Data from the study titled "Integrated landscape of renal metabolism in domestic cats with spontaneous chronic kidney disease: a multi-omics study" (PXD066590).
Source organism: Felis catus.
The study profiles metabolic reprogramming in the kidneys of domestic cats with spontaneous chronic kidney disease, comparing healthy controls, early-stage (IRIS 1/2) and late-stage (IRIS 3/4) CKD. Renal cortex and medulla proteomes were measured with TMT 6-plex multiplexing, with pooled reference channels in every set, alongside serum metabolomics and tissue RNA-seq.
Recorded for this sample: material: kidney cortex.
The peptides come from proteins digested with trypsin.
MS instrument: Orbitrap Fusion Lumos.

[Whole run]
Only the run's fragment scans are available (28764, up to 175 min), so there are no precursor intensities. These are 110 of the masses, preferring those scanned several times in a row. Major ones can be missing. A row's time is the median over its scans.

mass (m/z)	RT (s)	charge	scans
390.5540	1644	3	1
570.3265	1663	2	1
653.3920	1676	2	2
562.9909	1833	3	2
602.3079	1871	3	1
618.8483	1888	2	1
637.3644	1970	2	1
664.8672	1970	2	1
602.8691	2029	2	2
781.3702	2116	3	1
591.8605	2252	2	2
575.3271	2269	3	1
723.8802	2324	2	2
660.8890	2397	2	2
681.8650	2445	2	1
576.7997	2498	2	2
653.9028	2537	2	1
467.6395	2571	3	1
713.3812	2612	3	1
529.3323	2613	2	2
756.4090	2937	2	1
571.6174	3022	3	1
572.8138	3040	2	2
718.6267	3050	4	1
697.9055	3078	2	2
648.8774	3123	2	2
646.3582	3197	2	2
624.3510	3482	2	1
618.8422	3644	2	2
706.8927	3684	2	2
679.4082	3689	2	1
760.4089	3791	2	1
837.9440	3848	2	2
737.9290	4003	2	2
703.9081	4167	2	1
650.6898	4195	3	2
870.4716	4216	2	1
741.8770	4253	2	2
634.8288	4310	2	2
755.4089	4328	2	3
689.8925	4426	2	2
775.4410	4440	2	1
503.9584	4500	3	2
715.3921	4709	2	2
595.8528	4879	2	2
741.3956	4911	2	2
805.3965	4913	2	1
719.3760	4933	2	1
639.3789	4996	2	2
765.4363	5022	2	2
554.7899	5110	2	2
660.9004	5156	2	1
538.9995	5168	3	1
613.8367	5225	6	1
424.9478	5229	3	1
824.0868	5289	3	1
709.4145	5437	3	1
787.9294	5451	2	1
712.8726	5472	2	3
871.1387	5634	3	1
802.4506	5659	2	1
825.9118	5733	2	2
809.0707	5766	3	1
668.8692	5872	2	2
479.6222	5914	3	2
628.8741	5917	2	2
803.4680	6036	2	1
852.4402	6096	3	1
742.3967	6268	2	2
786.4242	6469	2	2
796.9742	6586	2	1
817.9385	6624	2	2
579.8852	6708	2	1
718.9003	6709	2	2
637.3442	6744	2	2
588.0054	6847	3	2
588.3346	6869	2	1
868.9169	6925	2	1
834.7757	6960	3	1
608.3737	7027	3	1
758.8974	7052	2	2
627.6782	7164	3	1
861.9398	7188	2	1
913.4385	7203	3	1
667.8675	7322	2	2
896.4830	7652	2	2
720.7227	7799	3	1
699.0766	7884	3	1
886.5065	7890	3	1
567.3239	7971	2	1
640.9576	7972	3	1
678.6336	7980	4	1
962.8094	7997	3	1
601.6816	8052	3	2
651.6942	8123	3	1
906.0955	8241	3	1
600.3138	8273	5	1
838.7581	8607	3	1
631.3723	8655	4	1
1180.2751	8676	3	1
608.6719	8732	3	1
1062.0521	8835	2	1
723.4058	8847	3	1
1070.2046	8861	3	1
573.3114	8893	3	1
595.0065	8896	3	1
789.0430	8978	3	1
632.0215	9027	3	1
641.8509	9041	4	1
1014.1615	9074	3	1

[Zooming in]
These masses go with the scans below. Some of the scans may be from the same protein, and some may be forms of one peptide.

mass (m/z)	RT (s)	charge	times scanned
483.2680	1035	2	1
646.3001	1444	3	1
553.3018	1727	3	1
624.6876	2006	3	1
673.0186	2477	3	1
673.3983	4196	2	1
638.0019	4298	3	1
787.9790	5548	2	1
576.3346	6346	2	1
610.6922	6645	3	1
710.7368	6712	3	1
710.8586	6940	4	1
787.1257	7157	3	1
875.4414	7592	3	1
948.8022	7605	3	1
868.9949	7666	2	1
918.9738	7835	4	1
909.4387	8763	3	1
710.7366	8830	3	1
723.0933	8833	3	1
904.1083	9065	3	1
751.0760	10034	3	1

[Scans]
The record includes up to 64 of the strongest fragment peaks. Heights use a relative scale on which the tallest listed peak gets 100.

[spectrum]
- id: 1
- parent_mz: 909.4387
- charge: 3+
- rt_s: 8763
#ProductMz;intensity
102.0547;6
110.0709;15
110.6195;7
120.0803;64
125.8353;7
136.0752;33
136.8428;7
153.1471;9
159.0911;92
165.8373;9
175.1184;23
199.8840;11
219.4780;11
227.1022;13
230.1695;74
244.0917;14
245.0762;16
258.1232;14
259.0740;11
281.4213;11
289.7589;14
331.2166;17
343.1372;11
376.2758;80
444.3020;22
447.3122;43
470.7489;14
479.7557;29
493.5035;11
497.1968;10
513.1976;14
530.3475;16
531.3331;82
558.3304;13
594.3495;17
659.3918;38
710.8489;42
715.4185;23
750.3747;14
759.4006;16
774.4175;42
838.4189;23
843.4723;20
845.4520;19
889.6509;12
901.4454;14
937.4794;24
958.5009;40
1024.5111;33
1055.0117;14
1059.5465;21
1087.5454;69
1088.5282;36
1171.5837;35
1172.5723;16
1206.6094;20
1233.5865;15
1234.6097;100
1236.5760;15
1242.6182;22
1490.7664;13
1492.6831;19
Call: [TMT6plex]-TLSPSQDEFWAFSYDEM[Oxidation]AK[TMT6plex]
Probability correct: 0.99
Source protein: Lipase A, lysosomal acid type (LIPA, A0ABI7WC50)
Fragment ions:
- immonium E, 102.0547
- immonium F, 120.0803
- immonium Y, 136.0752
- immonium W, 159.0911
- cleaved tag, 230.1695
- internal QD, 244.0917
- internal DE, 245.0762
- internal WA, 258.1232
- b1, 331.2166
- y1, 376.2758
- b2, 444.3020
- y2, 447.3122
- internal FSYD, 513.1976
- y3-CH4SO, 530.3475
- b3, 531.3331
- y3, 594.3495
- y4-CH4SO, 659.3918
- b5, 715.4185
- y5-CH4SO, 774.4175
- y5, 838.4189
- b6, 843.4723
- y6-CH4SO, 937.4794
- b7, 958.5009
- y7-CH4SO, 1024.5111
- a8, 1059.5465
- b8, 1087.5454
- y8-CH4SO, 1171.5837
- b9, 1234.6097
- y9-CH4SO, 1242.6182
- y10, 1492.6831

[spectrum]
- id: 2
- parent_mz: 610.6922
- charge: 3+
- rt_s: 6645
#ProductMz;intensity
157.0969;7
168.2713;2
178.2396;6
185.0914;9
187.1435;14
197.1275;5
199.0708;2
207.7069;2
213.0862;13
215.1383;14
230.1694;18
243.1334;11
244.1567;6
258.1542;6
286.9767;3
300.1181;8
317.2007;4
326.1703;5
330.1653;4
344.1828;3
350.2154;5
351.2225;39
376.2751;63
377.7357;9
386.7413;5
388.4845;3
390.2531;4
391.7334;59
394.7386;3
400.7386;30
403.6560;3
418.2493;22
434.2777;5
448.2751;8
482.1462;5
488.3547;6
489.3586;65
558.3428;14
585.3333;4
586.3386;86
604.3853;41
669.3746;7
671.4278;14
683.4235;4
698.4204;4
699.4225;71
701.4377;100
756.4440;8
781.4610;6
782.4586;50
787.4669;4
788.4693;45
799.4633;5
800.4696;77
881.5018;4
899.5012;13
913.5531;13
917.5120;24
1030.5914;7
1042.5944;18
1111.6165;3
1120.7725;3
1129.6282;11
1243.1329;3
Call: [TMT6plex]-STPAITLESPDIK[TMT6plex]
Probability correct: 0.99
Source protein: NADH-cytochrome b5 reductase (CYB5R3, A0A1W7GKK0)
Fragment ions:
- internal SP-CO, 157.0969
- internal SP, 185.0914
- internal IT-CO, 187.1435
- internal IT-H2O, 197.1275
- internal PD, 213.0862
- internal IT, 215.1383
- cleaved tag, 230.1694
- internal LE, 243.1334
- internal SPD, 300.1181
- b1, 317.2007
- internal PDI, 326.1703
- internal LES, 330.1653
- internal TLE, 344.1828
- y4^2, 351.2225
- y1, 376.2751
- a2, 390.2531
- y5^2, 394.7386
- b2, 418.2493
- y2, 489.3586
- a4, 558.3428
- b4, 586.3386
- y3, 604.3853
- a5, 671.4278
- y4-H2O, 683.4235
- b5, 699.4225
- y4, 701.4377
- b6-H2O, 782.4586
- y5, 788.4693
- b6, 800.4696
- y6-H2O, 899.5012
- b7, 913.5531
- y6, 917.5120
- y7, 1030.5914
- b8, 1042.5944
- b9-H2O, 1111.6165
- b9, 1129.6282

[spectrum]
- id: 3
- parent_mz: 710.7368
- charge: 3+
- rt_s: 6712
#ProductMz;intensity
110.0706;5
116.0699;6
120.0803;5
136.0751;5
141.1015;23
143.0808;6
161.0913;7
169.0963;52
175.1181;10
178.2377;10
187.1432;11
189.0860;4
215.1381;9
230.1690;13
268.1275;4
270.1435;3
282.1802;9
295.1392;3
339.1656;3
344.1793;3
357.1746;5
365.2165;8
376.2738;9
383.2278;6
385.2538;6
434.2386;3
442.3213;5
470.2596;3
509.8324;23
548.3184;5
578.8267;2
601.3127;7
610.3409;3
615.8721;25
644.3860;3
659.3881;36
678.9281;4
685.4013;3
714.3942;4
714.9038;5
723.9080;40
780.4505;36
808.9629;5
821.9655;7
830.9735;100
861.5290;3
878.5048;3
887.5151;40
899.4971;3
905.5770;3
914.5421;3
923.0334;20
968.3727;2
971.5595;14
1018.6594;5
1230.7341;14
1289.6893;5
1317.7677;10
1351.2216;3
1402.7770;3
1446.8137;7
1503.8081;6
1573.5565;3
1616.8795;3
Call: STPAITLESPDIK[TMT6plex]YPLR
Probability correct: 0.99
Source protein: NADH-cytochrome b5 reductase (CYB5R3, A0A1W7GKK0)
Fragment ions:
- immonium Y, 136.0751
- internal PA-CO, 141.1015
- a2, 161.0913
- internal PA, 169.0963
- y1, 175.1181
- internal IT-CO, 187.1432
- b2, 189.0860
- internal IT, 215.1381
- cleaved tag, 230.1690
- b3-H2O, 268.1275
- internal TPA, 270.1435
- internal PAI, 282.1802
- b4-H2O, 339.1656
- internal TLE, 344.1793
- b4, 357.1746
- internal TPAI, 383.2278
- y3, 385.2538
- b5, 470.2596
- y6^2, 509.8324
- y4, 548.3184
- y8^2, 615.8721
- y9^2, 659.3881
- y10-H2O^2, 714.9038
- y10^2, 723.9080
- y11^2, 780.4505
- y12-H2O^2, 821.9655
- y12^2, 830.9735
- y13-H2O^2, 878.5048
- y13^2, 887.5151
- y5, 905.5770
- y14^2, 923.0334
- y15^2, 971.5595
- y6, 1018.6594
- y8, 1230.7341
- y9, 1317.7677
- y10, 1446.8137

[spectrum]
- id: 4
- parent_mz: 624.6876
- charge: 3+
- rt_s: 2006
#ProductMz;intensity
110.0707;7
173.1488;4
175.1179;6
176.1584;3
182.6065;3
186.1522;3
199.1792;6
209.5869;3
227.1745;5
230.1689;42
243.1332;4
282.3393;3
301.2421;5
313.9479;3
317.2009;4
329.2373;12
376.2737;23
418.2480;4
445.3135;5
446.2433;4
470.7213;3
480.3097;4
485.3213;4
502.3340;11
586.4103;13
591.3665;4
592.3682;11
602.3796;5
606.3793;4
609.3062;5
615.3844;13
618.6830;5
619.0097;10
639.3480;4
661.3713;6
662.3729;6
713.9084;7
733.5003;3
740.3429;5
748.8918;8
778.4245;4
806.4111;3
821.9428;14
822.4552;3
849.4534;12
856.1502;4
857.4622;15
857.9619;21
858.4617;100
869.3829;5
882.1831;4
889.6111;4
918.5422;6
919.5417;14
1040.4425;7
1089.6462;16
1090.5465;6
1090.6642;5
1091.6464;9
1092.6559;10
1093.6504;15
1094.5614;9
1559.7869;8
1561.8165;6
Call: [TMT6plex]-SEYMENGVK[TMT6plex]K[TMT6plex]
Probability correct: 0.99
Source protein: Aminopeptidase N (ANPEP, P79171)
Fragment ions:
- cleaved tag, 230.1689
- b1, 317.2009
- y1, 376.2737
- a2, 418.2480
- y4^2, 445.3135
- b2, 446.2433
- y5^2, 502.3340
- b3, 609.3062
- precursor-H2O^3, 618.6830
- precursor-NH3^3, 619.0097
- y8^2, 713.9084
- b4, 740.3429
- b9^2, 748.8918
- y9^2, 778.4245
- b5, 869.3829
- y4, 889.6111
- b7, 1040.4425

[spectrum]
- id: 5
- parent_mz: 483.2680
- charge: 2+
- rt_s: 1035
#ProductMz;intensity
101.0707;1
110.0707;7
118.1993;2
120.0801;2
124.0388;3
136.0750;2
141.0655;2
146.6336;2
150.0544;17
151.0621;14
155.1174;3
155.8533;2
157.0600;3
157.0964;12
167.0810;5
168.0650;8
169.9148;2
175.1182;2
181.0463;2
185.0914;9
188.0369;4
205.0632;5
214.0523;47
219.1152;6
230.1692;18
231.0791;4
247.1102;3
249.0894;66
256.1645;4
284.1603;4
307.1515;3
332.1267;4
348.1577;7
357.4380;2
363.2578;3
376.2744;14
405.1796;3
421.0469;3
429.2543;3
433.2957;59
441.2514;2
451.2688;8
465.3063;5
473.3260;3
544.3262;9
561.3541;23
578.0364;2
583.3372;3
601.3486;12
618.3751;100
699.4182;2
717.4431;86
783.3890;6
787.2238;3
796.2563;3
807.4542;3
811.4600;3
Call: TM[Oxidation]VGQGK[TMT6plex]
Probability correct: 0.99
Source protein: Multifunctional fusion protein (ALDH4A1, A0ABI7YPM2)
Fragment ions:
- immonium Q, 101.0707
- internal VG, 157.0964
- b2-CH4SO, 185.0914
- internal M[Oxidation]V-CO, 219.1152
- cleaved tag, 230.1692
- b2-H2O, 231.0791
- internal M[Oxidation]V, 247.1102
- b2, 249.0894
- b3-CH4SO, 284.1603
- b3, 348.1577
- y1, 376.2744
- b4, 405.1796
- y2, 433.2957
- precursor-CH4SO^2, 451.2688
- y3-NH3, 544.3262
- y3, 561.3541
- y4-NH3, 601.3486
- y4, 618.3751
- y5, 717.4431

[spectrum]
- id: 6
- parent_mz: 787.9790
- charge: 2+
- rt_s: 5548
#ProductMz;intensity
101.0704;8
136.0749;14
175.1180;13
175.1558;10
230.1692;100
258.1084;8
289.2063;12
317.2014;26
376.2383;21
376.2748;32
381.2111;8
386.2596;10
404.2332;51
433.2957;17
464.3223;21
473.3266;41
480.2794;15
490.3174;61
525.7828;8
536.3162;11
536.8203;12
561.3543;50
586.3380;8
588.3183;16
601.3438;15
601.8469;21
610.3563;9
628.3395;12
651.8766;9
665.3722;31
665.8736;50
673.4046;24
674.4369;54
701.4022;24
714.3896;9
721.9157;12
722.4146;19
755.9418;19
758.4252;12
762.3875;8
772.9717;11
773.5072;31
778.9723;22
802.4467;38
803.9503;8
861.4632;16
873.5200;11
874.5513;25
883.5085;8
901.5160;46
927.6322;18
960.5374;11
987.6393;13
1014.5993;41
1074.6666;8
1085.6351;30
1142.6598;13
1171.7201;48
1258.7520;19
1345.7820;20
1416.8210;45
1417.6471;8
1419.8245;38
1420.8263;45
Call: [TMT6plex]-SSPSLTVLAGGK[TMT6plex]
Probability correct: 0.99
Source protein: Multifunctional fusion protein (ALDH4A1, A0ABI7YPM2)
Fragment ions:
- cleaved tag, 230.1692
- a1, 289.2063
- b1, 317.2014
- a2, 376.2383
- y1, 376.2748
- b2, 404.2332
- y2, 433.2957
- y3, 490.3174
- y4, 561.3543
- b4, 588.3183
- a5, 673.4046
- y5, 674.4369
- b5, 701.4022
- y6, 773.5072
- precursor-H2O^2, 778.9723
- b6, 802.4467
- a7, 873.5200
- y7, 874.5513
- b7-H2O, 883.5085
- b7, 901.5160
- y8, 987.6393
- b8, 1014.5993
- y9, 1074.6666
- b9, 1085.6351
- b10, 1142.6598
- y10, 1171.7201
- y11, 1258.7520

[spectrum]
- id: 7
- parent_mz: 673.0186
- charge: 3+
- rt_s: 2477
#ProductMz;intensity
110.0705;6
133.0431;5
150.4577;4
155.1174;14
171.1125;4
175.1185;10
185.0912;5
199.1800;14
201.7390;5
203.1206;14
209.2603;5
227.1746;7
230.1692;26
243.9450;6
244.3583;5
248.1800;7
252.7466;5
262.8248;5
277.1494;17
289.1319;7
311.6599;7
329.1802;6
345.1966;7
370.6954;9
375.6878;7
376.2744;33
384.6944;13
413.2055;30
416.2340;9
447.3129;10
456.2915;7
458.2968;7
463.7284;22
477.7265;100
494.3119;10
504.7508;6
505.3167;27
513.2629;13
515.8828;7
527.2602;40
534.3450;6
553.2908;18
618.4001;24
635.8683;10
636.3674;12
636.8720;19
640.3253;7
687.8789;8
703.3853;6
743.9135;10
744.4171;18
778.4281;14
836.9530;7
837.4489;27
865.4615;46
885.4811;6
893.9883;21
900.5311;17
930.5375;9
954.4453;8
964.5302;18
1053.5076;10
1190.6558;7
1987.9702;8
Call: [TMT6plex]-DAHSQGEVVSC[Carbamidomethyl]LEK[TMT6plex]
Probability correct: 0.99
Source protein: Golgi apparatus protein 1 (GLG1, A0ABI7W0W0)
Fragment ions:
- immonium H, 110.0705
- immonium C(cam), 133.0431
- cleaved tag, 230.1692
- b3^2, 277.1494
- b4-H2O^2, 311.6599
- b1, 345.1966
- b5-H2O^2, 375.6878
- y1, 376.2744
- b5^2, 384.6944
- b6^2, 413.2055
- b2, 416.2340
- b7^2, 477.7265
- y2, 505.3167
- b8^2, 527.2602
- b3, 553.2908
- y3, 618.4001
- b4, 640.3253
- y4, 778.4281
- y5, 865.4615
- b7, 954.4453
- y6, 964.5302
- b8, 1053.5076

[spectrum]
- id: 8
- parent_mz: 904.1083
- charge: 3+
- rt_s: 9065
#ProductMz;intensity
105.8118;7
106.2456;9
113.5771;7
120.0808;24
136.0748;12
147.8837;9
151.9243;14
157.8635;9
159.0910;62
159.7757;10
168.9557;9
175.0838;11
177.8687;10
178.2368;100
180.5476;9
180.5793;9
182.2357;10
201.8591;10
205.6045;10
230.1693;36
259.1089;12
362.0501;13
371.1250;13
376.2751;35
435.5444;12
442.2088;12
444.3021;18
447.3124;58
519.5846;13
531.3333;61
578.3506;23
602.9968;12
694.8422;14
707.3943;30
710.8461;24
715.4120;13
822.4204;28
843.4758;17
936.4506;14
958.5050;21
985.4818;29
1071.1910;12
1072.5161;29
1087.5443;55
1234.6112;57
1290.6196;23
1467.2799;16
Compared with scan 1, this peptide measures about 15.99 Da lighter. Shared peaks include that scan's b3, b5, b6, b7, b8, b9, y1 and y2. Shifted by that mass: scan 1's y3 to 578.3506, y5 to 822.4204.
Call: [TMT6plex]-TLSPSQDEFWAFSYDEMAK[TMT6plex]
Probability correct: 0.99
Source protein: Lipase A, lysosomal acid type (LIPA, A0ABI7WC50)
Fragment ions:
- immonium F, 120.0808
- immonium Y, 136.0748
- immonium W, 159.0910
- cleaved tag, 230.1693
- y1, 376.2751
- b2, 444.3021
- y2, 447.3124
- b3, 531.3333
- y3, 578.3506
- y4, 707.3943
- b5, 715.4120
- y5, 822.4204
- b6, 843.4758
- b7, 958.5050
- y6, 985.4818
- y7, 1072.5161
- b8, 1087.5443
- b9, 1234.6112
- y9, 1290.6196

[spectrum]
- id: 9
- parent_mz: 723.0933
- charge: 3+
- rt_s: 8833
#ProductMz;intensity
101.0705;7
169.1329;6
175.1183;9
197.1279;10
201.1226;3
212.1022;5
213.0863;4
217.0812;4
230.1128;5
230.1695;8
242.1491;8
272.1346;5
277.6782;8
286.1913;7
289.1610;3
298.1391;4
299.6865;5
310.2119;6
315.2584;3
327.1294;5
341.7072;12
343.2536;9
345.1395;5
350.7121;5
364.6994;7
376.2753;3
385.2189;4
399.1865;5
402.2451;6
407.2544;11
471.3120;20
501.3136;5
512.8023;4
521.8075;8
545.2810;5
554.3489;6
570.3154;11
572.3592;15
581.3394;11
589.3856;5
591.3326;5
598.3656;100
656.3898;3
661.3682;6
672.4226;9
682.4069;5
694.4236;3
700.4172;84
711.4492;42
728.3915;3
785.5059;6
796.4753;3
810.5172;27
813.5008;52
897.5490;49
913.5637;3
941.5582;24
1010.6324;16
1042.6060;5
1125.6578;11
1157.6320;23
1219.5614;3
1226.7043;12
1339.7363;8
Call: [TMT6plex]-IQTQLQTDLSVIPVINR
Probability correct: 0.99
Source protein: Aminopeptidase N (ANPEP, P79171)
Fragment ions:
- immonium Q, 101.0705
- internal PV-CO, 169.1329
- y1, 175.1183
- internal PV, 197.1279
- internal LS, 201.1226
- internal QT-H2O, 212.1022
- internal TD, 217.0812
- internal QT, 230.1128
- cleaved tag, 230.1695
- internal QL, 242.1491
- y2-NH3, 272.1346
- y2, 289.1610
- y5^2, 299.6865
- internal VIP, 310.2119
- a1, 315.2584
- internal QTD-H2O, 327.1294
- b1, 343.2536
- internal QTD, 345.1395
- y3-NH3, 385.2189
- y3, 402.2451
- b2, 471.3120
- y4, 501.3136
- b3-H2O, 554.3489
- b3, 572.3592
- y5-NH3, 581.3394
- y5, 598.3656
- a4, 672.4226
- b4-H2O, 682.4069
- y6-NH3, 694.4236
- b4, 700.4172
- y6, 711.4492
- a5, 785.5059
- b5-NH3, 796.4753
- y7, 810.5172
- b5, 813.5008
- y8, 897.5490
- a6, 913.5637
- b6, 941.5582
- y9, 1010.6324
- b7, 1042.6060
- y10, 1125.6578
- b8, 1157.6320
- y11, 1226.7043
- b10-H2O, 1339.7363

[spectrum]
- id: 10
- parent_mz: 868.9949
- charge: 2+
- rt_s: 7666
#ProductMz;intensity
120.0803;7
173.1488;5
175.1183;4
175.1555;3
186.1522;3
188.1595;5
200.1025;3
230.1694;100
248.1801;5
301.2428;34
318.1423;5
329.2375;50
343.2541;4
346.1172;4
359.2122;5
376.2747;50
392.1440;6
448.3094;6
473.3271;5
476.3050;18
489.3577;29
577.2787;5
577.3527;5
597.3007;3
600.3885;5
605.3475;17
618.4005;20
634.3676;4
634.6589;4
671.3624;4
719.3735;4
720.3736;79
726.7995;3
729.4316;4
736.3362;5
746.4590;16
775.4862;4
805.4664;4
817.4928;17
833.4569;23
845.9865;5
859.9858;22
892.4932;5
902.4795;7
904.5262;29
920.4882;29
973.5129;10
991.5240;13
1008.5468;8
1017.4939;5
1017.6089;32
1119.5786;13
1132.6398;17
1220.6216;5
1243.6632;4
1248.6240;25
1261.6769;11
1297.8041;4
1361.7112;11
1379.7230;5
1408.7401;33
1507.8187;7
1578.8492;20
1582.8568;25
Call: [TMT6plex]-VFEDLSAQELK[TMT6plex]
Probability correct: 0.99
Source protein: Amine oxidase (AOC1, A0ABI7XRB1)
Fragment ions:
- immonium F, 120.0803
- internal AQ, 200.1025
- cleaved tag, 230.1694
- a1, 301.2428
- b1, 329.2375
- y1, 376.2747
- internal FED, 392.1440
- a2, 448.3094
- b2, 476.3050
- y2, 489.3577
- a3, 577.3527
- y3-H2O, 600.3885
- b3, 605.3475
- y3, 618.4005
- b4, 720.3736
- y4-NH3, 729.4316
- y4, 746.4590
- a5, 805.4664
- y5, 817.4928
- b5, 833.4569
- precursor-H2O^2, 859.9858
- a6, 892.4932
- b6-H2O, 902.4795
- y6, 904.5262
- b6, 920.4882
- b7-H2O, 973.5129
- b7, 991.5240
- y7, 1017.6089
- b8, 1119.5786
- y8, 1132.6398
- y9-H2O, 1243.6632
- b9, 1248.6240
- y9, 1261.6769
- b10, 1361.7112
- y10, 1408.7401

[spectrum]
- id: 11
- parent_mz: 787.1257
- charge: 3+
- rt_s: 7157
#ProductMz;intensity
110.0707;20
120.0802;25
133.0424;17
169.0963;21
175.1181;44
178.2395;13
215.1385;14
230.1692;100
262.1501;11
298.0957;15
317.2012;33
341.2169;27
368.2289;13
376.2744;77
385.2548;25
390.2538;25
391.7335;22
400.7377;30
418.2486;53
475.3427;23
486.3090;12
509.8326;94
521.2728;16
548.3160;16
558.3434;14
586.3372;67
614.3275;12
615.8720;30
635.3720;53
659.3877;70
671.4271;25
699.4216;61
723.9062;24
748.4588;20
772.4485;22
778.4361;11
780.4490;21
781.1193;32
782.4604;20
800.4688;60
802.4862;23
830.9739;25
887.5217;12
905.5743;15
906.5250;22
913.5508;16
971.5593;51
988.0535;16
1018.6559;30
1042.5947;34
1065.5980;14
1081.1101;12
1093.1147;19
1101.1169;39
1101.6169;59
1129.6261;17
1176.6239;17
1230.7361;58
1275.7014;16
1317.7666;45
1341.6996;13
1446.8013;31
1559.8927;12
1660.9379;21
Relative to scan 3, this peptide measures about 229.17 Da heavier. Recurring here: that scan's y9, y9^2, y10, y10^2, y11^2, y12^2, y13^2 and y15^2. Shifted by that mass: that scan's b2 to 418.2486, b4 to 586.3372, b5 to 699.4216.
Call: [TMT6plex]-STPAITLESPDIK[TMT6plex]YPLR
Probability correct: 0.99
Source protein: NADH-cytochrome b5 reductase (CYB5R3, A0A1W7GKK0)
Fragment ions:
- internal PA, 169.0963
- y1, 175.1181
- internal IT, 215.1385
- cleaved tag, 230.1692
- b1, 317.2012
- y3-NH3, 368.2289
- y3, 385.2548
- a2, 390.2538
- b2, 418.2486
- y6^2, 509.8326
- y4, 548.3160
- y7-H2O^2, 558.3434
- b4, 586.3372
- y8^2, 615.8720
- y9^2, 659.3877
- a5, 671.4271
- b5, 699.4216
- y10^2, 723.9062
- y11^2, 780.4490
- precursor-H2O^3, 781.1193
- b6-H2O, 782.4604
- b6, 800.4688
- y12^2, 830.9739
- y13^2, 887.5217
- y5, 905.5743
- b13^2, 906.5250
- b7, 913.5508
- y15^2, 971.5593
- b14^2, 988.0535
- y6, 1018.6559
- b8, 1042.5947
- b16^2, 1093.1147
- b9, 1129.6261
- y8, 1230.7361
- y9, 1317.7666
- b11, 1341.6996
- y10, 1446.8013
- y11, 1559.8927
- y12, 1660.9379

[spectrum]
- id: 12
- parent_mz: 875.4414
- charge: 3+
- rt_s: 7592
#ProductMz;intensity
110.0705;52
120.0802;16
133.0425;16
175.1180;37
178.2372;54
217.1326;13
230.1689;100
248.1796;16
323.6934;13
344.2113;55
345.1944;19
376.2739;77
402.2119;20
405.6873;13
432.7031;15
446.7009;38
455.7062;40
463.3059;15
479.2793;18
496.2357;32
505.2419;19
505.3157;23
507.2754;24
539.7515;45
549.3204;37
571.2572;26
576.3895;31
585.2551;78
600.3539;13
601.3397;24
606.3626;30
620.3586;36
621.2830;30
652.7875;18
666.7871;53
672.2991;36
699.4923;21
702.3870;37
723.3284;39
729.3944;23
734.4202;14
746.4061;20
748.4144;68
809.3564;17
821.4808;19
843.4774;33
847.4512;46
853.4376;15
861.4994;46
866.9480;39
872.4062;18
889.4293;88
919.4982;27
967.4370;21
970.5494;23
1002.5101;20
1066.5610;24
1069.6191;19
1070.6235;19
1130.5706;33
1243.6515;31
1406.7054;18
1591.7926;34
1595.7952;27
Call: [TMT6plex]-DPDDHTVC[Carbamidomethyl]YLLFANQTEK[TMT6plex]
Probability correct: 0.99
Source protein: NADH-cytochrome b5 reductase (CYB5R3, A0A1W7GKK0)
Fragment ions:
- immonium H, 110.0705
- immonium F, 120.0802
- immonium C(cam), 133.0425
- cleaved tag, 230.1689
- b1, 345.1944
- y1, 376.2739
- b6-H2O^2, 446.7009
- b6^2, 455.7062
- b7-H2O^2, 496.2357
- b7^2, 505.2419
- y2, 505.3157
- b8^2, 585.2551
- y3, 606.3626
- b9^2, 666.7871
- b4, 672.2991
- b10^2, 723.3284
- y4, 734.4202
- b5, 809.3564
- y6, 919.4982
- y7, 1066.5610

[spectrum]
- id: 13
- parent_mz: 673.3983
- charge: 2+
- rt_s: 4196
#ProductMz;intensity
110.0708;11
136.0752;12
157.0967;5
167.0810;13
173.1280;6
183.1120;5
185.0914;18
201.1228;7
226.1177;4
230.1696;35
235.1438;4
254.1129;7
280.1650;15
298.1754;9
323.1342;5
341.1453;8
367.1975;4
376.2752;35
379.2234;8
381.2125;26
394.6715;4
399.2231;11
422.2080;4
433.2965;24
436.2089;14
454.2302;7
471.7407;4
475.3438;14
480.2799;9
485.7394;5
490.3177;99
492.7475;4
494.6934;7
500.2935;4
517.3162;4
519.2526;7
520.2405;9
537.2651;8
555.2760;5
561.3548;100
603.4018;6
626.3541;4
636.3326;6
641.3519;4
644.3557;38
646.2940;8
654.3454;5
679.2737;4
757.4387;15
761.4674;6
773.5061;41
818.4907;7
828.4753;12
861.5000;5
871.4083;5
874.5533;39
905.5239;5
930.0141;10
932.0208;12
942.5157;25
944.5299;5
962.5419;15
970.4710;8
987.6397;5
Against scan 6, this peptide measures about 229.16 Da lighter. The peaks in common include scan 6's y1, y2, y3, y4, y6, y7 and y8.
Call: SSPSLTVLAGGK[TMT6plex]
Probability correct: 0.90
Also possible: SPSSLTVLAGGK[TMT6plex] - 0.05
These differ by one swap of neighbours.
Source protein: Multifunctional fusion protein (ALDH4A1, A0ABI7YPM2)
Fragment ions, assuming the first:
- internal SP-CO, 157.0967
- internal SP-H2O, 167.0810
- internal SL-CO, 173.1280
- internal SL-H2O, 183.1120
- internal SP, 185.0914
- internal SL, 201.1228
- cleaved tag, 230.1696
- b3-H2O, 254.1129
- internal PSL-H2O, 280.1650
- internal PSL, 298.1754
- b4-H2O, 341.1453
- y1, 376.2752
- internal PSLT, 399.2231
- y2, 433.2965
- b5-H2O, 454.2302
- y3, 490.3177
- b6-H2O, 555.2760
- y4, 561.3548
- b7-H2O, 654.3454
- y6, 773.5061
- y7, 874.5533
- y8, 987.6397

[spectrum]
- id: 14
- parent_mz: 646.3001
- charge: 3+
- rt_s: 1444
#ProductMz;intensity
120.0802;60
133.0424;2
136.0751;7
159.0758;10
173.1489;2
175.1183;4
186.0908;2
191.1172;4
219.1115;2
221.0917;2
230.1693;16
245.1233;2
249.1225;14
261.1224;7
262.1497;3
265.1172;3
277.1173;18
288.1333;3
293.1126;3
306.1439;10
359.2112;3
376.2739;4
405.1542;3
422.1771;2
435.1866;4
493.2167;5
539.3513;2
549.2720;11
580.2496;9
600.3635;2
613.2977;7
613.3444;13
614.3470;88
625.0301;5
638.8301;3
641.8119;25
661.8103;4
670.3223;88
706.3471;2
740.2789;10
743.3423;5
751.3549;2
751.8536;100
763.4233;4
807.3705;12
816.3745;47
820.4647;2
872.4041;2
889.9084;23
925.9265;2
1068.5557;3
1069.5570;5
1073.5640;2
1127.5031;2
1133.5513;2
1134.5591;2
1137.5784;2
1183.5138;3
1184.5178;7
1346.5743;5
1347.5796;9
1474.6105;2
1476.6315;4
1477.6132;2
Call: SAFEYGGQK[TMT6plex]C[Carbamidomethyl]SAC[Carbamidomethyl]SR
Probability correct: 0.99
Source protein: Multifunctional fusion protein (ALDH4A1, A0ABI7YPM2)
Fragment ions:
- immonium F, 120.0802
- immonium C(cam), 133.0424
- immonium Y, 136.0751
- b2, 159.0758
- y1, 175.1183
- internal AF-CO, 191.1172
- internal AF, 219.1115
- internal YG, 221.0917
- cleaved tag, 230.1693
- y2-NH3, 245.1233
- internal FE-CO, 249.1225
- y2, 262.1497
- internal EY-CO, 265.1172
- internal FE, 277.1173
- b3-H2O, 288.1333
- internal EY, 293.1126
- b3, 306.1439
- y3-NH3, 405.1542
- y3, 422.1771
- b4, 435.1866
- y4, 493.2167
- y7^2, 549.2720
- y5, 580.2496
- internal GGQK[TMT6plex], 600.3635
- y8^2, 613.2977
- y9^2, 641.8119
- y10-NH3^2, 661.8103
- y10^2, 670.3223
- y6, 740.2789
- y11-NH3^2, 743.3423
- y11^2, 751.8536
- y12-H2O^2, 807.3705
- y12^2, 816.3745
- y13^2, 889.9084

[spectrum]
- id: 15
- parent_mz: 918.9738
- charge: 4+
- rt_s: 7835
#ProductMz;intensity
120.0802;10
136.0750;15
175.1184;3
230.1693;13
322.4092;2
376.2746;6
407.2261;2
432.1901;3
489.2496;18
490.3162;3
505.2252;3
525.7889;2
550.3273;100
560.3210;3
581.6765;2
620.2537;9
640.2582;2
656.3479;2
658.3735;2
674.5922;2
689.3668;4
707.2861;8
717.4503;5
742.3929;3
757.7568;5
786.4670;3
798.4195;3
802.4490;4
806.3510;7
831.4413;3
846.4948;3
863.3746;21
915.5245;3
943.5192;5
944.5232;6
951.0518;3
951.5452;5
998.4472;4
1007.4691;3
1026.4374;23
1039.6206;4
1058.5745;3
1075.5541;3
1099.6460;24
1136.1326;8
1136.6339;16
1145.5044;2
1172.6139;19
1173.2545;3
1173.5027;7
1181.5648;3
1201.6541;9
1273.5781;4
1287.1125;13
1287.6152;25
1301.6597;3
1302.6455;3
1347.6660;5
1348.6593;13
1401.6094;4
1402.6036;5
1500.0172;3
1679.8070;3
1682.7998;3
Call: [TMT6plex]-C[Carbamidomethyl]DDSVGYFVEPC[Carbamidomethyl]IIESK[TMT6plex]DPREPIMK[TMT6plex] selected as M+1
Probability correct: 0.99
Source protein: Multifunctional fusion protein (ALDH4A1, A0ABI7YPM2)
Fragment ions:
- immonium F, 120.0802
- immonium Y, 136.0750
- cleaved tag, 230.1693
- y1, 376.2746
- b2, 505.2252
- y7^2, 550.3273
- internal SK[TMT6plex]D, 560.3210
- b3, 620.2537
- internal ESK[TMT6plex]D, 689.3668
- b4, 707.2861
- y4, 717.4503
- y15^3, 757.7568
- y9^2, 786.4670
- b5, 806.3510
- y5, 846.4948
- b6, 863.3746
- y12^2, 951.0518
- y12^2 isotope, 951.5452
- a7, 998.4472
- b7, 1026.4374
- y7, 1099.6460
- y15^2, 1136.1326
- y15^2 isotope, 1136.6339
- a8, 1145.5044
- b8, 1173.5027
- b18^2, 1287.1125
- b18^2 isotope, 1287.6152
- b10, 1401.6094
- b10 isotope, 1402.6036

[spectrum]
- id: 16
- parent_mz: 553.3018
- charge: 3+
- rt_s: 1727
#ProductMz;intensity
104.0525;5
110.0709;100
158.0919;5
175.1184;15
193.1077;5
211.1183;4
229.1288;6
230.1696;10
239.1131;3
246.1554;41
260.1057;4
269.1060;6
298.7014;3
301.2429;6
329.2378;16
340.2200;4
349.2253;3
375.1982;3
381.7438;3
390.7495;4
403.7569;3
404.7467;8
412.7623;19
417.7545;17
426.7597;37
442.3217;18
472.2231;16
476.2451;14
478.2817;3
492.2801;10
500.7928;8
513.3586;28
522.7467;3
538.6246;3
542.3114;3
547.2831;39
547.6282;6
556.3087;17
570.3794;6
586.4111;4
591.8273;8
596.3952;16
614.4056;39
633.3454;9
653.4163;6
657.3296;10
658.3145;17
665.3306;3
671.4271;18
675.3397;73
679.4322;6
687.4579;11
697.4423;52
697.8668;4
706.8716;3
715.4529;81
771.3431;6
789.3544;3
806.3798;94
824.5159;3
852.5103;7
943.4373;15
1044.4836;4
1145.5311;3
Call: [TMT6plex]-VLATTHMQATEAR
Probability correct: 0.99
Source protein: Aminopeptidase N (ANPEP, P79171)
Fragment ions:
- immonium M, 104.0525
- immonium H, 110.0709
- y1-NH3, 158.0919
- y1, 175.1184
- internal TH-CO, 211.1183
- y2-NH3, 229.1288
- cleaved tag, 230.1696
- internal TH, 239.1131
- y2, 246.1554
- internal MQ, 260.1057
- internal HM, 269.1060
- a1, 301.2429
- b1, 329.2378
- y3, 375.1982
- b6-H2O^2, 417.7545
- b6^2, 426.7597
- b2, 442.3217
- y8^2, 472.2231
- y4, 476.2451
- b7^2, 492.2801
- b3, 513.3586
- y9^2, 522.7467
- y5, 547.2831
- precursor-NH3^3, 547.6282
- b8^2, 556.3087
- a4, 586.4111
- b9^2, 591.8273
- b4-H2O, 596.3952
- b4, 614.4056
- b10-H2O^2, 633.3454
- y6-H2O, 657.3296
- y6-NH3, 658.3145
- y12^2, 665.3306
- y6, 675.3397
- a5, 687.4579
- b5-H2O, 697.4423
- b11-H2O^2, 697.8668
- b11^2, 706.8716
- b5, 715.4529
- y7-NH3, 789.3544
- y7, 806.3798
- a6, 824.5159
- b6, 852.5103
- y8, 943.4373
- y9, 1044.4836
- y10, 1145.5311

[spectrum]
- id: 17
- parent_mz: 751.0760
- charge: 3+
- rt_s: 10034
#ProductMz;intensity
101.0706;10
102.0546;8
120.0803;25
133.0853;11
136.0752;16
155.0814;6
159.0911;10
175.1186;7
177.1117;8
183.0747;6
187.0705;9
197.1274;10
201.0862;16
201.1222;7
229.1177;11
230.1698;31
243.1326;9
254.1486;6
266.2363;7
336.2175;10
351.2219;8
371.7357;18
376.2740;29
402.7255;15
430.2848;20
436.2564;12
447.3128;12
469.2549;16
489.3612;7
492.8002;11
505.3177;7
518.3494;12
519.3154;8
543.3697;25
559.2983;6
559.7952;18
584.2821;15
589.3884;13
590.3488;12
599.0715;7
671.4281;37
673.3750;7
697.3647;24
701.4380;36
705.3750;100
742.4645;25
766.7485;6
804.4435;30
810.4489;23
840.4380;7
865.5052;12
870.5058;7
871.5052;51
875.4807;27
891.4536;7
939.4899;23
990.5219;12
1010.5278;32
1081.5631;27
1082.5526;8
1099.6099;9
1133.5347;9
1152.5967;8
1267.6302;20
Call: [TMT6plex]-TVIQAEIDAAAELIDFFR
Probability correct: 0.99
Source protein: Multifunctional fusion protein (ALDH4A1, A0ABI7YPM2)
Fragment ions:
- immonium Q, 101.0706
- immonium E, 102.0546
- immonium F, 120.0803
- y1, 175.1186
- cleaved tag, 230.1698
- b2, 430.2848
- y3, 469.2549
- b3, 543.3697
- y4, 584.2821
- b4, 671.4281
- y5, 697.3647
- b5, 742.4645
- y6, 810.4489
- b6, 871.5052
- y7, 939.4899
- y8, 1010.5278
- y9, 1081.5631
- b8, 1099.6099
- y10, 1152.5967
- y11, 1267.6302

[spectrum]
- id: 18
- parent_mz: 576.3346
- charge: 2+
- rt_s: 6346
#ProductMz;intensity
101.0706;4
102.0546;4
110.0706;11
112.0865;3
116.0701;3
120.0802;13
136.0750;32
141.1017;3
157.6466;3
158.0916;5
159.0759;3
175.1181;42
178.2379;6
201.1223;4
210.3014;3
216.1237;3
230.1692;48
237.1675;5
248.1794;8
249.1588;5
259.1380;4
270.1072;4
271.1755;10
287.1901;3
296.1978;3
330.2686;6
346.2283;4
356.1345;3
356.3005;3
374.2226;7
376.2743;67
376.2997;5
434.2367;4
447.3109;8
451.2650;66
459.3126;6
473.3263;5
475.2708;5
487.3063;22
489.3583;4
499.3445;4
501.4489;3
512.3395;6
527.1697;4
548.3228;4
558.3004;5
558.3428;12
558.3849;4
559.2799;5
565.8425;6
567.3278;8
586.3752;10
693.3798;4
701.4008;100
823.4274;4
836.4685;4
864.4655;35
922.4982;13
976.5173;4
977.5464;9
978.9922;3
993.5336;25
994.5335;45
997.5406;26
Call: [TMT6plex]-GSLVDYLR
Probability correct: 0.99
Source protein: Tyrosine-protein kinase (CSK, A0ABI8A1D8)
Fragment ions:
- immonium R-NH3, 112.0865
- immonium Y, 136.0750
- y1-NH3, 158.0916
- y1, 175.1181
- internal SL, 201.1223
- cleaved tag, 230.1692
- y2-NH3, 271.1755
- b1, 287.1901
- a2, 346.2283
- b2, 374.2226
- y3-NH3, 434.2367
- y3, 451.2650
- a3, 459.3126
- b3, 487.3063
- precursor-H2O^2, 567.3278
- b4, 586.3752
- b5, 701.4008
- a6, 836.4685
- b6, 864.4655
- b7, 977.5464

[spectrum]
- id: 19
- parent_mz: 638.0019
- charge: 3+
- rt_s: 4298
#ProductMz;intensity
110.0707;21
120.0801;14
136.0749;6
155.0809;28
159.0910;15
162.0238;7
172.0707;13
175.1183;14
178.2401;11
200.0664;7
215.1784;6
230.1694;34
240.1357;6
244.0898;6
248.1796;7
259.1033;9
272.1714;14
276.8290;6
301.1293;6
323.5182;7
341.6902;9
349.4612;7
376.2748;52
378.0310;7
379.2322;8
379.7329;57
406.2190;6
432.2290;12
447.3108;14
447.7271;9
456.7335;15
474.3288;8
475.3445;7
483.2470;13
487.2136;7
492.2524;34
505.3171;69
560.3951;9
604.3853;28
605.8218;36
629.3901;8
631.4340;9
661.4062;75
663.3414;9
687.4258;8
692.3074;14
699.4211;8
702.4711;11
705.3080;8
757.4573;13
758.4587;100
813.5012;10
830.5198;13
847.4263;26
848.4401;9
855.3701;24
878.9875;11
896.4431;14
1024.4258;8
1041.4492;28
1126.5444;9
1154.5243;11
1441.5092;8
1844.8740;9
Call: NGSPQAHYWLPGVEK[TMT6plex]
Probability correct: 0.99
Source protein: a variant or close relative of Aminopeptidase N (ANPEP, P79171)
Fragment ions:
- immonium H, 110.0707
- immonium Y, 136.0749
- internal PG, 155.0809
- immonium W, 159.0910
- b2, 172.0707
- cleaved tag, 230.1694
- b3, 259.1033
- internal HY, 301.1293
- y1, 376.2748
- y5^2, 379.7329
- y2, 505.3171
- y3, 604.3853
- y4, 661.4062
- b7, 692.3074
- y5, 758.4587
- b8, 855.3701
- b9-NH3, 1024.4258
- b9, 1041.4492
- a10, 1126.5444
- b10, 1154.5243

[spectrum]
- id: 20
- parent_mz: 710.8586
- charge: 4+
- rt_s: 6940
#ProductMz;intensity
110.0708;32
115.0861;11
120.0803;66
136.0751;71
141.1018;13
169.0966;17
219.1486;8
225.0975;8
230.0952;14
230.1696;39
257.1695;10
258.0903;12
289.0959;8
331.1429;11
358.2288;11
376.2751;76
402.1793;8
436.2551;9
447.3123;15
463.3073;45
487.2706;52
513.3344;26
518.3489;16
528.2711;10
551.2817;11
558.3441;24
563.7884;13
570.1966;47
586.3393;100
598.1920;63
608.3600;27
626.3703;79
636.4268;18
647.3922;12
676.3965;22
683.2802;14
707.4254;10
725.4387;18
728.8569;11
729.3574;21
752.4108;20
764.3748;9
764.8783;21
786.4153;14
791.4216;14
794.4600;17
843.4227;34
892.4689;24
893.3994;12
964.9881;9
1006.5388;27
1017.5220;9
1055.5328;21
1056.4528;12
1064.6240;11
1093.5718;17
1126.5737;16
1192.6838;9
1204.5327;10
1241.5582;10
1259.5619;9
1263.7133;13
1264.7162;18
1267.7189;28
Call: [TMT6plex]-EQVPC[Carbamidomethyl]LGSNVAC[Carbamidomethyl]GLAYTDYHK[TMT6plex]
Probability correct: 0.99
Source protein: 2-hydroxyacyl-CoA lyase 2 (ILVBL, A0ABI7ZVR3)
Fragment ions:
- immonium H, 110.0708
- immonium Y, 136.0751
- cleaved tag, 230.1696
- y2^2, 257.1695
- internal AC[Carbamidomethyl]G, 289.0959
- internal C[Carbamidomethyl]LG, 331.1429
- y1, 376.2751
- internal AC[Carbamidomethyl]GL, 402.1793
- b2, 487.2706
- y2, 513.3344
- y6^2, 528.2711
- a3, 558.3441
- y7^2, 563.7884
- b3, 586.3393
- y3, 676.3965
- y10^2, 728.8569
- y11^2, 764.3748
- y4, 791.4216
- b5, 843.4227
- y5, 892.4689
- y6, 1055.5328
- y7, 1126.5737

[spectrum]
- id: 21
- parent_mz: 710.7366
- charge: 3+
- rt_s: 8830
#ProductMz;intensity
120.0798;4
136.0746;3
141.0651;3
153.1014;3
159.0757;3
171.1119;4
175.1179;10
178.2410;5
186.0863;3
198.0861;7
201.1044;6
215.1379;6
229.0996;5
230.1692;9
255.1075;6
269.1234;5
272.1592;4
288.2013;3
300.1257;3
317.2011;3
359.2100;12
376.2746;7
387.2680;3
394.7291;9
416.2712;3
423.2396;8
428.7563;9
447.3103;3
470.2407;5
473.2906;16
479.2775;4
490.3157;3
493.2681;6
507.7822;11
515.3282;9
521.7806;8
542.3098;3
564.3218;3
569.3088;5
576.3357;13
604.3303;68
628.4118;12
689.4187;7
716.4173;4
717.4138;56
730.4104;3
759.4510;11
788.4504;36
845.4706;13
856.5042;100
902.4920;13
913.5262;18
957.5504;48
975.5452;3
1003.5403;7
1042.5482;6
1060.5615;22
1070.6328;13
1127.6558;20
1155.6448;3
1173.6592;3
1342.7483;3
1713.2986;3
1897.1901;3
Call: [TMT6plex]-SVGMIAGGTGITPMLQVIR
Probability correct: 0.99
Source protein: NADH-cytochrome b5 reductase (CYB5R3, A0A1W7GKK0)
Fragment ions:
- internal GT-H2O, 141.0651
- internal GT, 159.0757
- internal GI, 171.1119
- y1, 175.1179
- internal AGG, 186.0863
- internal PM-CO, 201.1044
- internal IT, 215.1379
- internal PM, 229.0996
- cleaved tag, 230.1692
- internal TGI, 272.1592
- y2, 288.2013
- b1, 317.2011
- y3, 387.2680
- b2, 416.2712
- y7^2, 428.7563
- internal PMLQ, 470.2407
- b3, 473.2906
- y8^2, 479.2775
- y4, 515.3282
- internal PMLQV, 569.3088
- a4, 576.3357
- b4, 604.3303
- y5, 628.4118
- a5, 689.4187
- b5, 717.4138
- y6, 759.4510
- b6, 788.4504
- b7, 845.4706
- y7, 856.5042
- b8, 902.4920
- y8, 957.5504
- a9, 975.5452
- b9, 1003.5403
- b10-H2O, 1042.5482
- b10, 1060.5615
- y9, 1070.6328
- y10, 1127.6558
- b11-H2O, 1155.6448
- y13, 1342.7483

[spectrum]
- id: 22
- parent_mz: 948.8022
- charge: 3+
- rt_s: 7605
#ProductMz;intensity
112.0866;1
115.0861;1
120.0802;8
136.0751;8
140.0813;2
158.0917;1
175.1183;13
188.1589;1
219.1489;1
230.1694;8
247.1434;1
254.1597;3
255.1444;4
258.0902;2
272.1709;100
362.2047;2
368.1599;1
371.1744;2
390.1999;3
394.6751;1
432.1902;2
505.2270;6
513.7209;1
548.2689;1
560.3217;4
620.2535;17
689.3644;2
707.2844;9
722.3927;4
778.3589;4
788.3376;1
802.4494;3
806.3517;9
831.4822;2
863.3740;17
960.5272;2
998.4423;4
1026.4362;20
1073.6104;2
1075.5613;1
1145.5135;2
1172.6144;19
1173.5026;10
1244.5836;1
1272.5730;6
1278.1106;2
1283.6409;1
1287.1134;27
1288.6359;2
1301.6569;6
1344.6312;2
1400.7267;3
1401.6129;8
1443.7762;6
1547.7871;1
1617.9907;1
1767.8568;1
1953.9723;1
Call: [TMT6plex]-C[Carbamidomethyl]DDSVGYFVEPC[Carbamidomethyl]IIESK[TMT6plex]DPR
Probability correct: 0.99
Source protein: Multifunctional fusion protein (ALDH4A1, A0ABI7YPM2)
Fragment ions:
- immonium R-NH3, 112.0866
- immonium F, 120.0802
- immonium Y, 136.0751
- y1-NH3, 158.0917
- y1, 175.1183
- internal FV-CO, 219.1489
- cleaved tag, 230.1694
- internal FV, 247.1434
- y2-H2O, 254.1597
- y2-NH3, 255.1444
- internal PC[Carbamidomethyl], 258.0902
- y2, 272.1709
- a1, 362.2047
- internal GYF, 368.1599
- internal PC[Carbamidomethyl]I, 371.1744
- b1, 390.1999
- b2, 505.2270
- internal SK[TMT6plex]D, 560.3217
- b3, 620.2535
- internal ESK[TMT6plex]D, 689.3644
- b4, 707.2844
- y10^2, 722.3927
- a5, 778.3589
- b5-H2O, 788.3376
- b5, 806.3517
- y5, 831.4822
- b6, 863.3740
- y6, 960.5272
- a7, 998.4423
- b7, 1026.4362
- y7, 1073.6104
- a8, 1145.5135
- b8, 1173.5026
- a9, 1244.5836
- b9, 1272.5730
- b18-H2O^2, 1278.1106
- b18^2, 1287.1134
- b10, 1401.6129
- y10, 1443.7762

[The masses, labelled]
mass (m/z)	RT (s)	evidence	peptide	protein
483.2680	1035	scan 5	TM[Oxidation]VGQGK[TMT6plex]	ALDH4A1
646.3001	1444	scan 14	SAFEYGGQK[TMT6plex]C[Carbamidomethyl]SAC[Carbamidomethyl]SR	ALDH4A1
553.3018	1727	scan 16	[TMT6plex]-VLATTHMQATEAR	ANPEP
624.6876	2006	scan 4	[TMT6plex]-SEYMENGVK[TMT6plex]K[TMT6plex]	ANPEP
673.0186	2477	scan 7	[TMT6plex]-DAHSQGEVVSC[Carbamidomethyl]LEK[TMT6plex]	GLG1
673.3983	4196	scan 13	SSPSLTVLAGGK[TMT6plex]	ALDH4A1
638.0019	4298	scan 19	NGSPQAHYWLPGVEK[TMT6plex]	a variant or close relative of ANPEP
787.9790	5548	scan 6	[TMT6plex]-SSPSLTVLAGGK[TMT6plex]	ALDH4A1
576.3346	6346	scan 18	[TMT6plex]-GSLVDYLR	CSK
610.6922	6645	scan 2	[TMT6plex]-STPAITLESPDIK[TMT6plex]	CYB5R3
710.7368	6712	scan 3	STPAITLESPDIK[TMT6plex]YPLR	CYB5R3
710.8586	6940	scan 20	[TMT6plex]-EQVPC[Carbamidomethyl]LGSNVAC[Carbamidomethyl]GLAYTDYHK[TMT6plex]	ILVBL
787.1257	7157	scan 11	[TMT6plex]-STPAITLESPDIK[TMT6plex]YPLR	CYB5R3
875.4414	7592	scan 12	[TMT6plex]-DPDDHTVC[Carbamidomethyl]YLLFANQTEK[TMT6plex]	CYB5R3
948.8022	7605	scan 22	[TMT6plex]-C[Carbamidomethyl]DDSVGYFVEPC[Carbamidomethyl]IIESK[TMT6plex]DPR	ALDH4A1
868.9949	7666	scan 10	[TMT6plex]-VFEDLSAQELK[TMT6plex]	AOC1
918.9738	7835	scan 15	[TMT6plex]-C[Carbamidomethyl]DDSVGYFVEPC[Carbamidomethyl]IIESK[TMT6plex]DPREPIMK[TMT6plex] selected as M+1	ALDH4A1
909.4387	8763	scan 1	[TMT6plex]-TLSPSQDEFWAFSYDEM[Oxidation]AK[TMT6plex]	LIPA
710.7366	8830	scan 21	[TMT6plex]-SVGMIAGGTGITPMLQVIR	CYB5R3
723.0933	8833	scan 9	[TMT6plex]-IQTQLQTDLSVIPVINR	ANPEP
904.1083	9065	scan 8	[TMT6plex]-TLSPSQDEFWAFSYDEMAK[TMT6plex]	LIPA
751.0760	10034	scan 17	[TMT6plex]-TVIQAEIDAAAELIDFFR	ALDH4A1

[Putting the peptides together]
- Scans 2, 3, 11, 12 and 21: 4 peptides of NADH-cytochrome b5 reductase (CYB5R3, A0A1W7GKK0). These scans cover residues 7-23, 151-169 and 174-191 of its 278 residues.
- Scans 4, 9, 16 and 19: 4 peptides of Aminopeptidase N (ANPEP, P79171) or of its close relatives.
- Scans 5, 6, 13, 14, 15, 17 and 22: 6 peptides of Multifunctional fusion protein (ALDH4A1, A0ABI7YPM2). These scans cover residues 147-171, 339-353 and 409-445 of its 607 residues.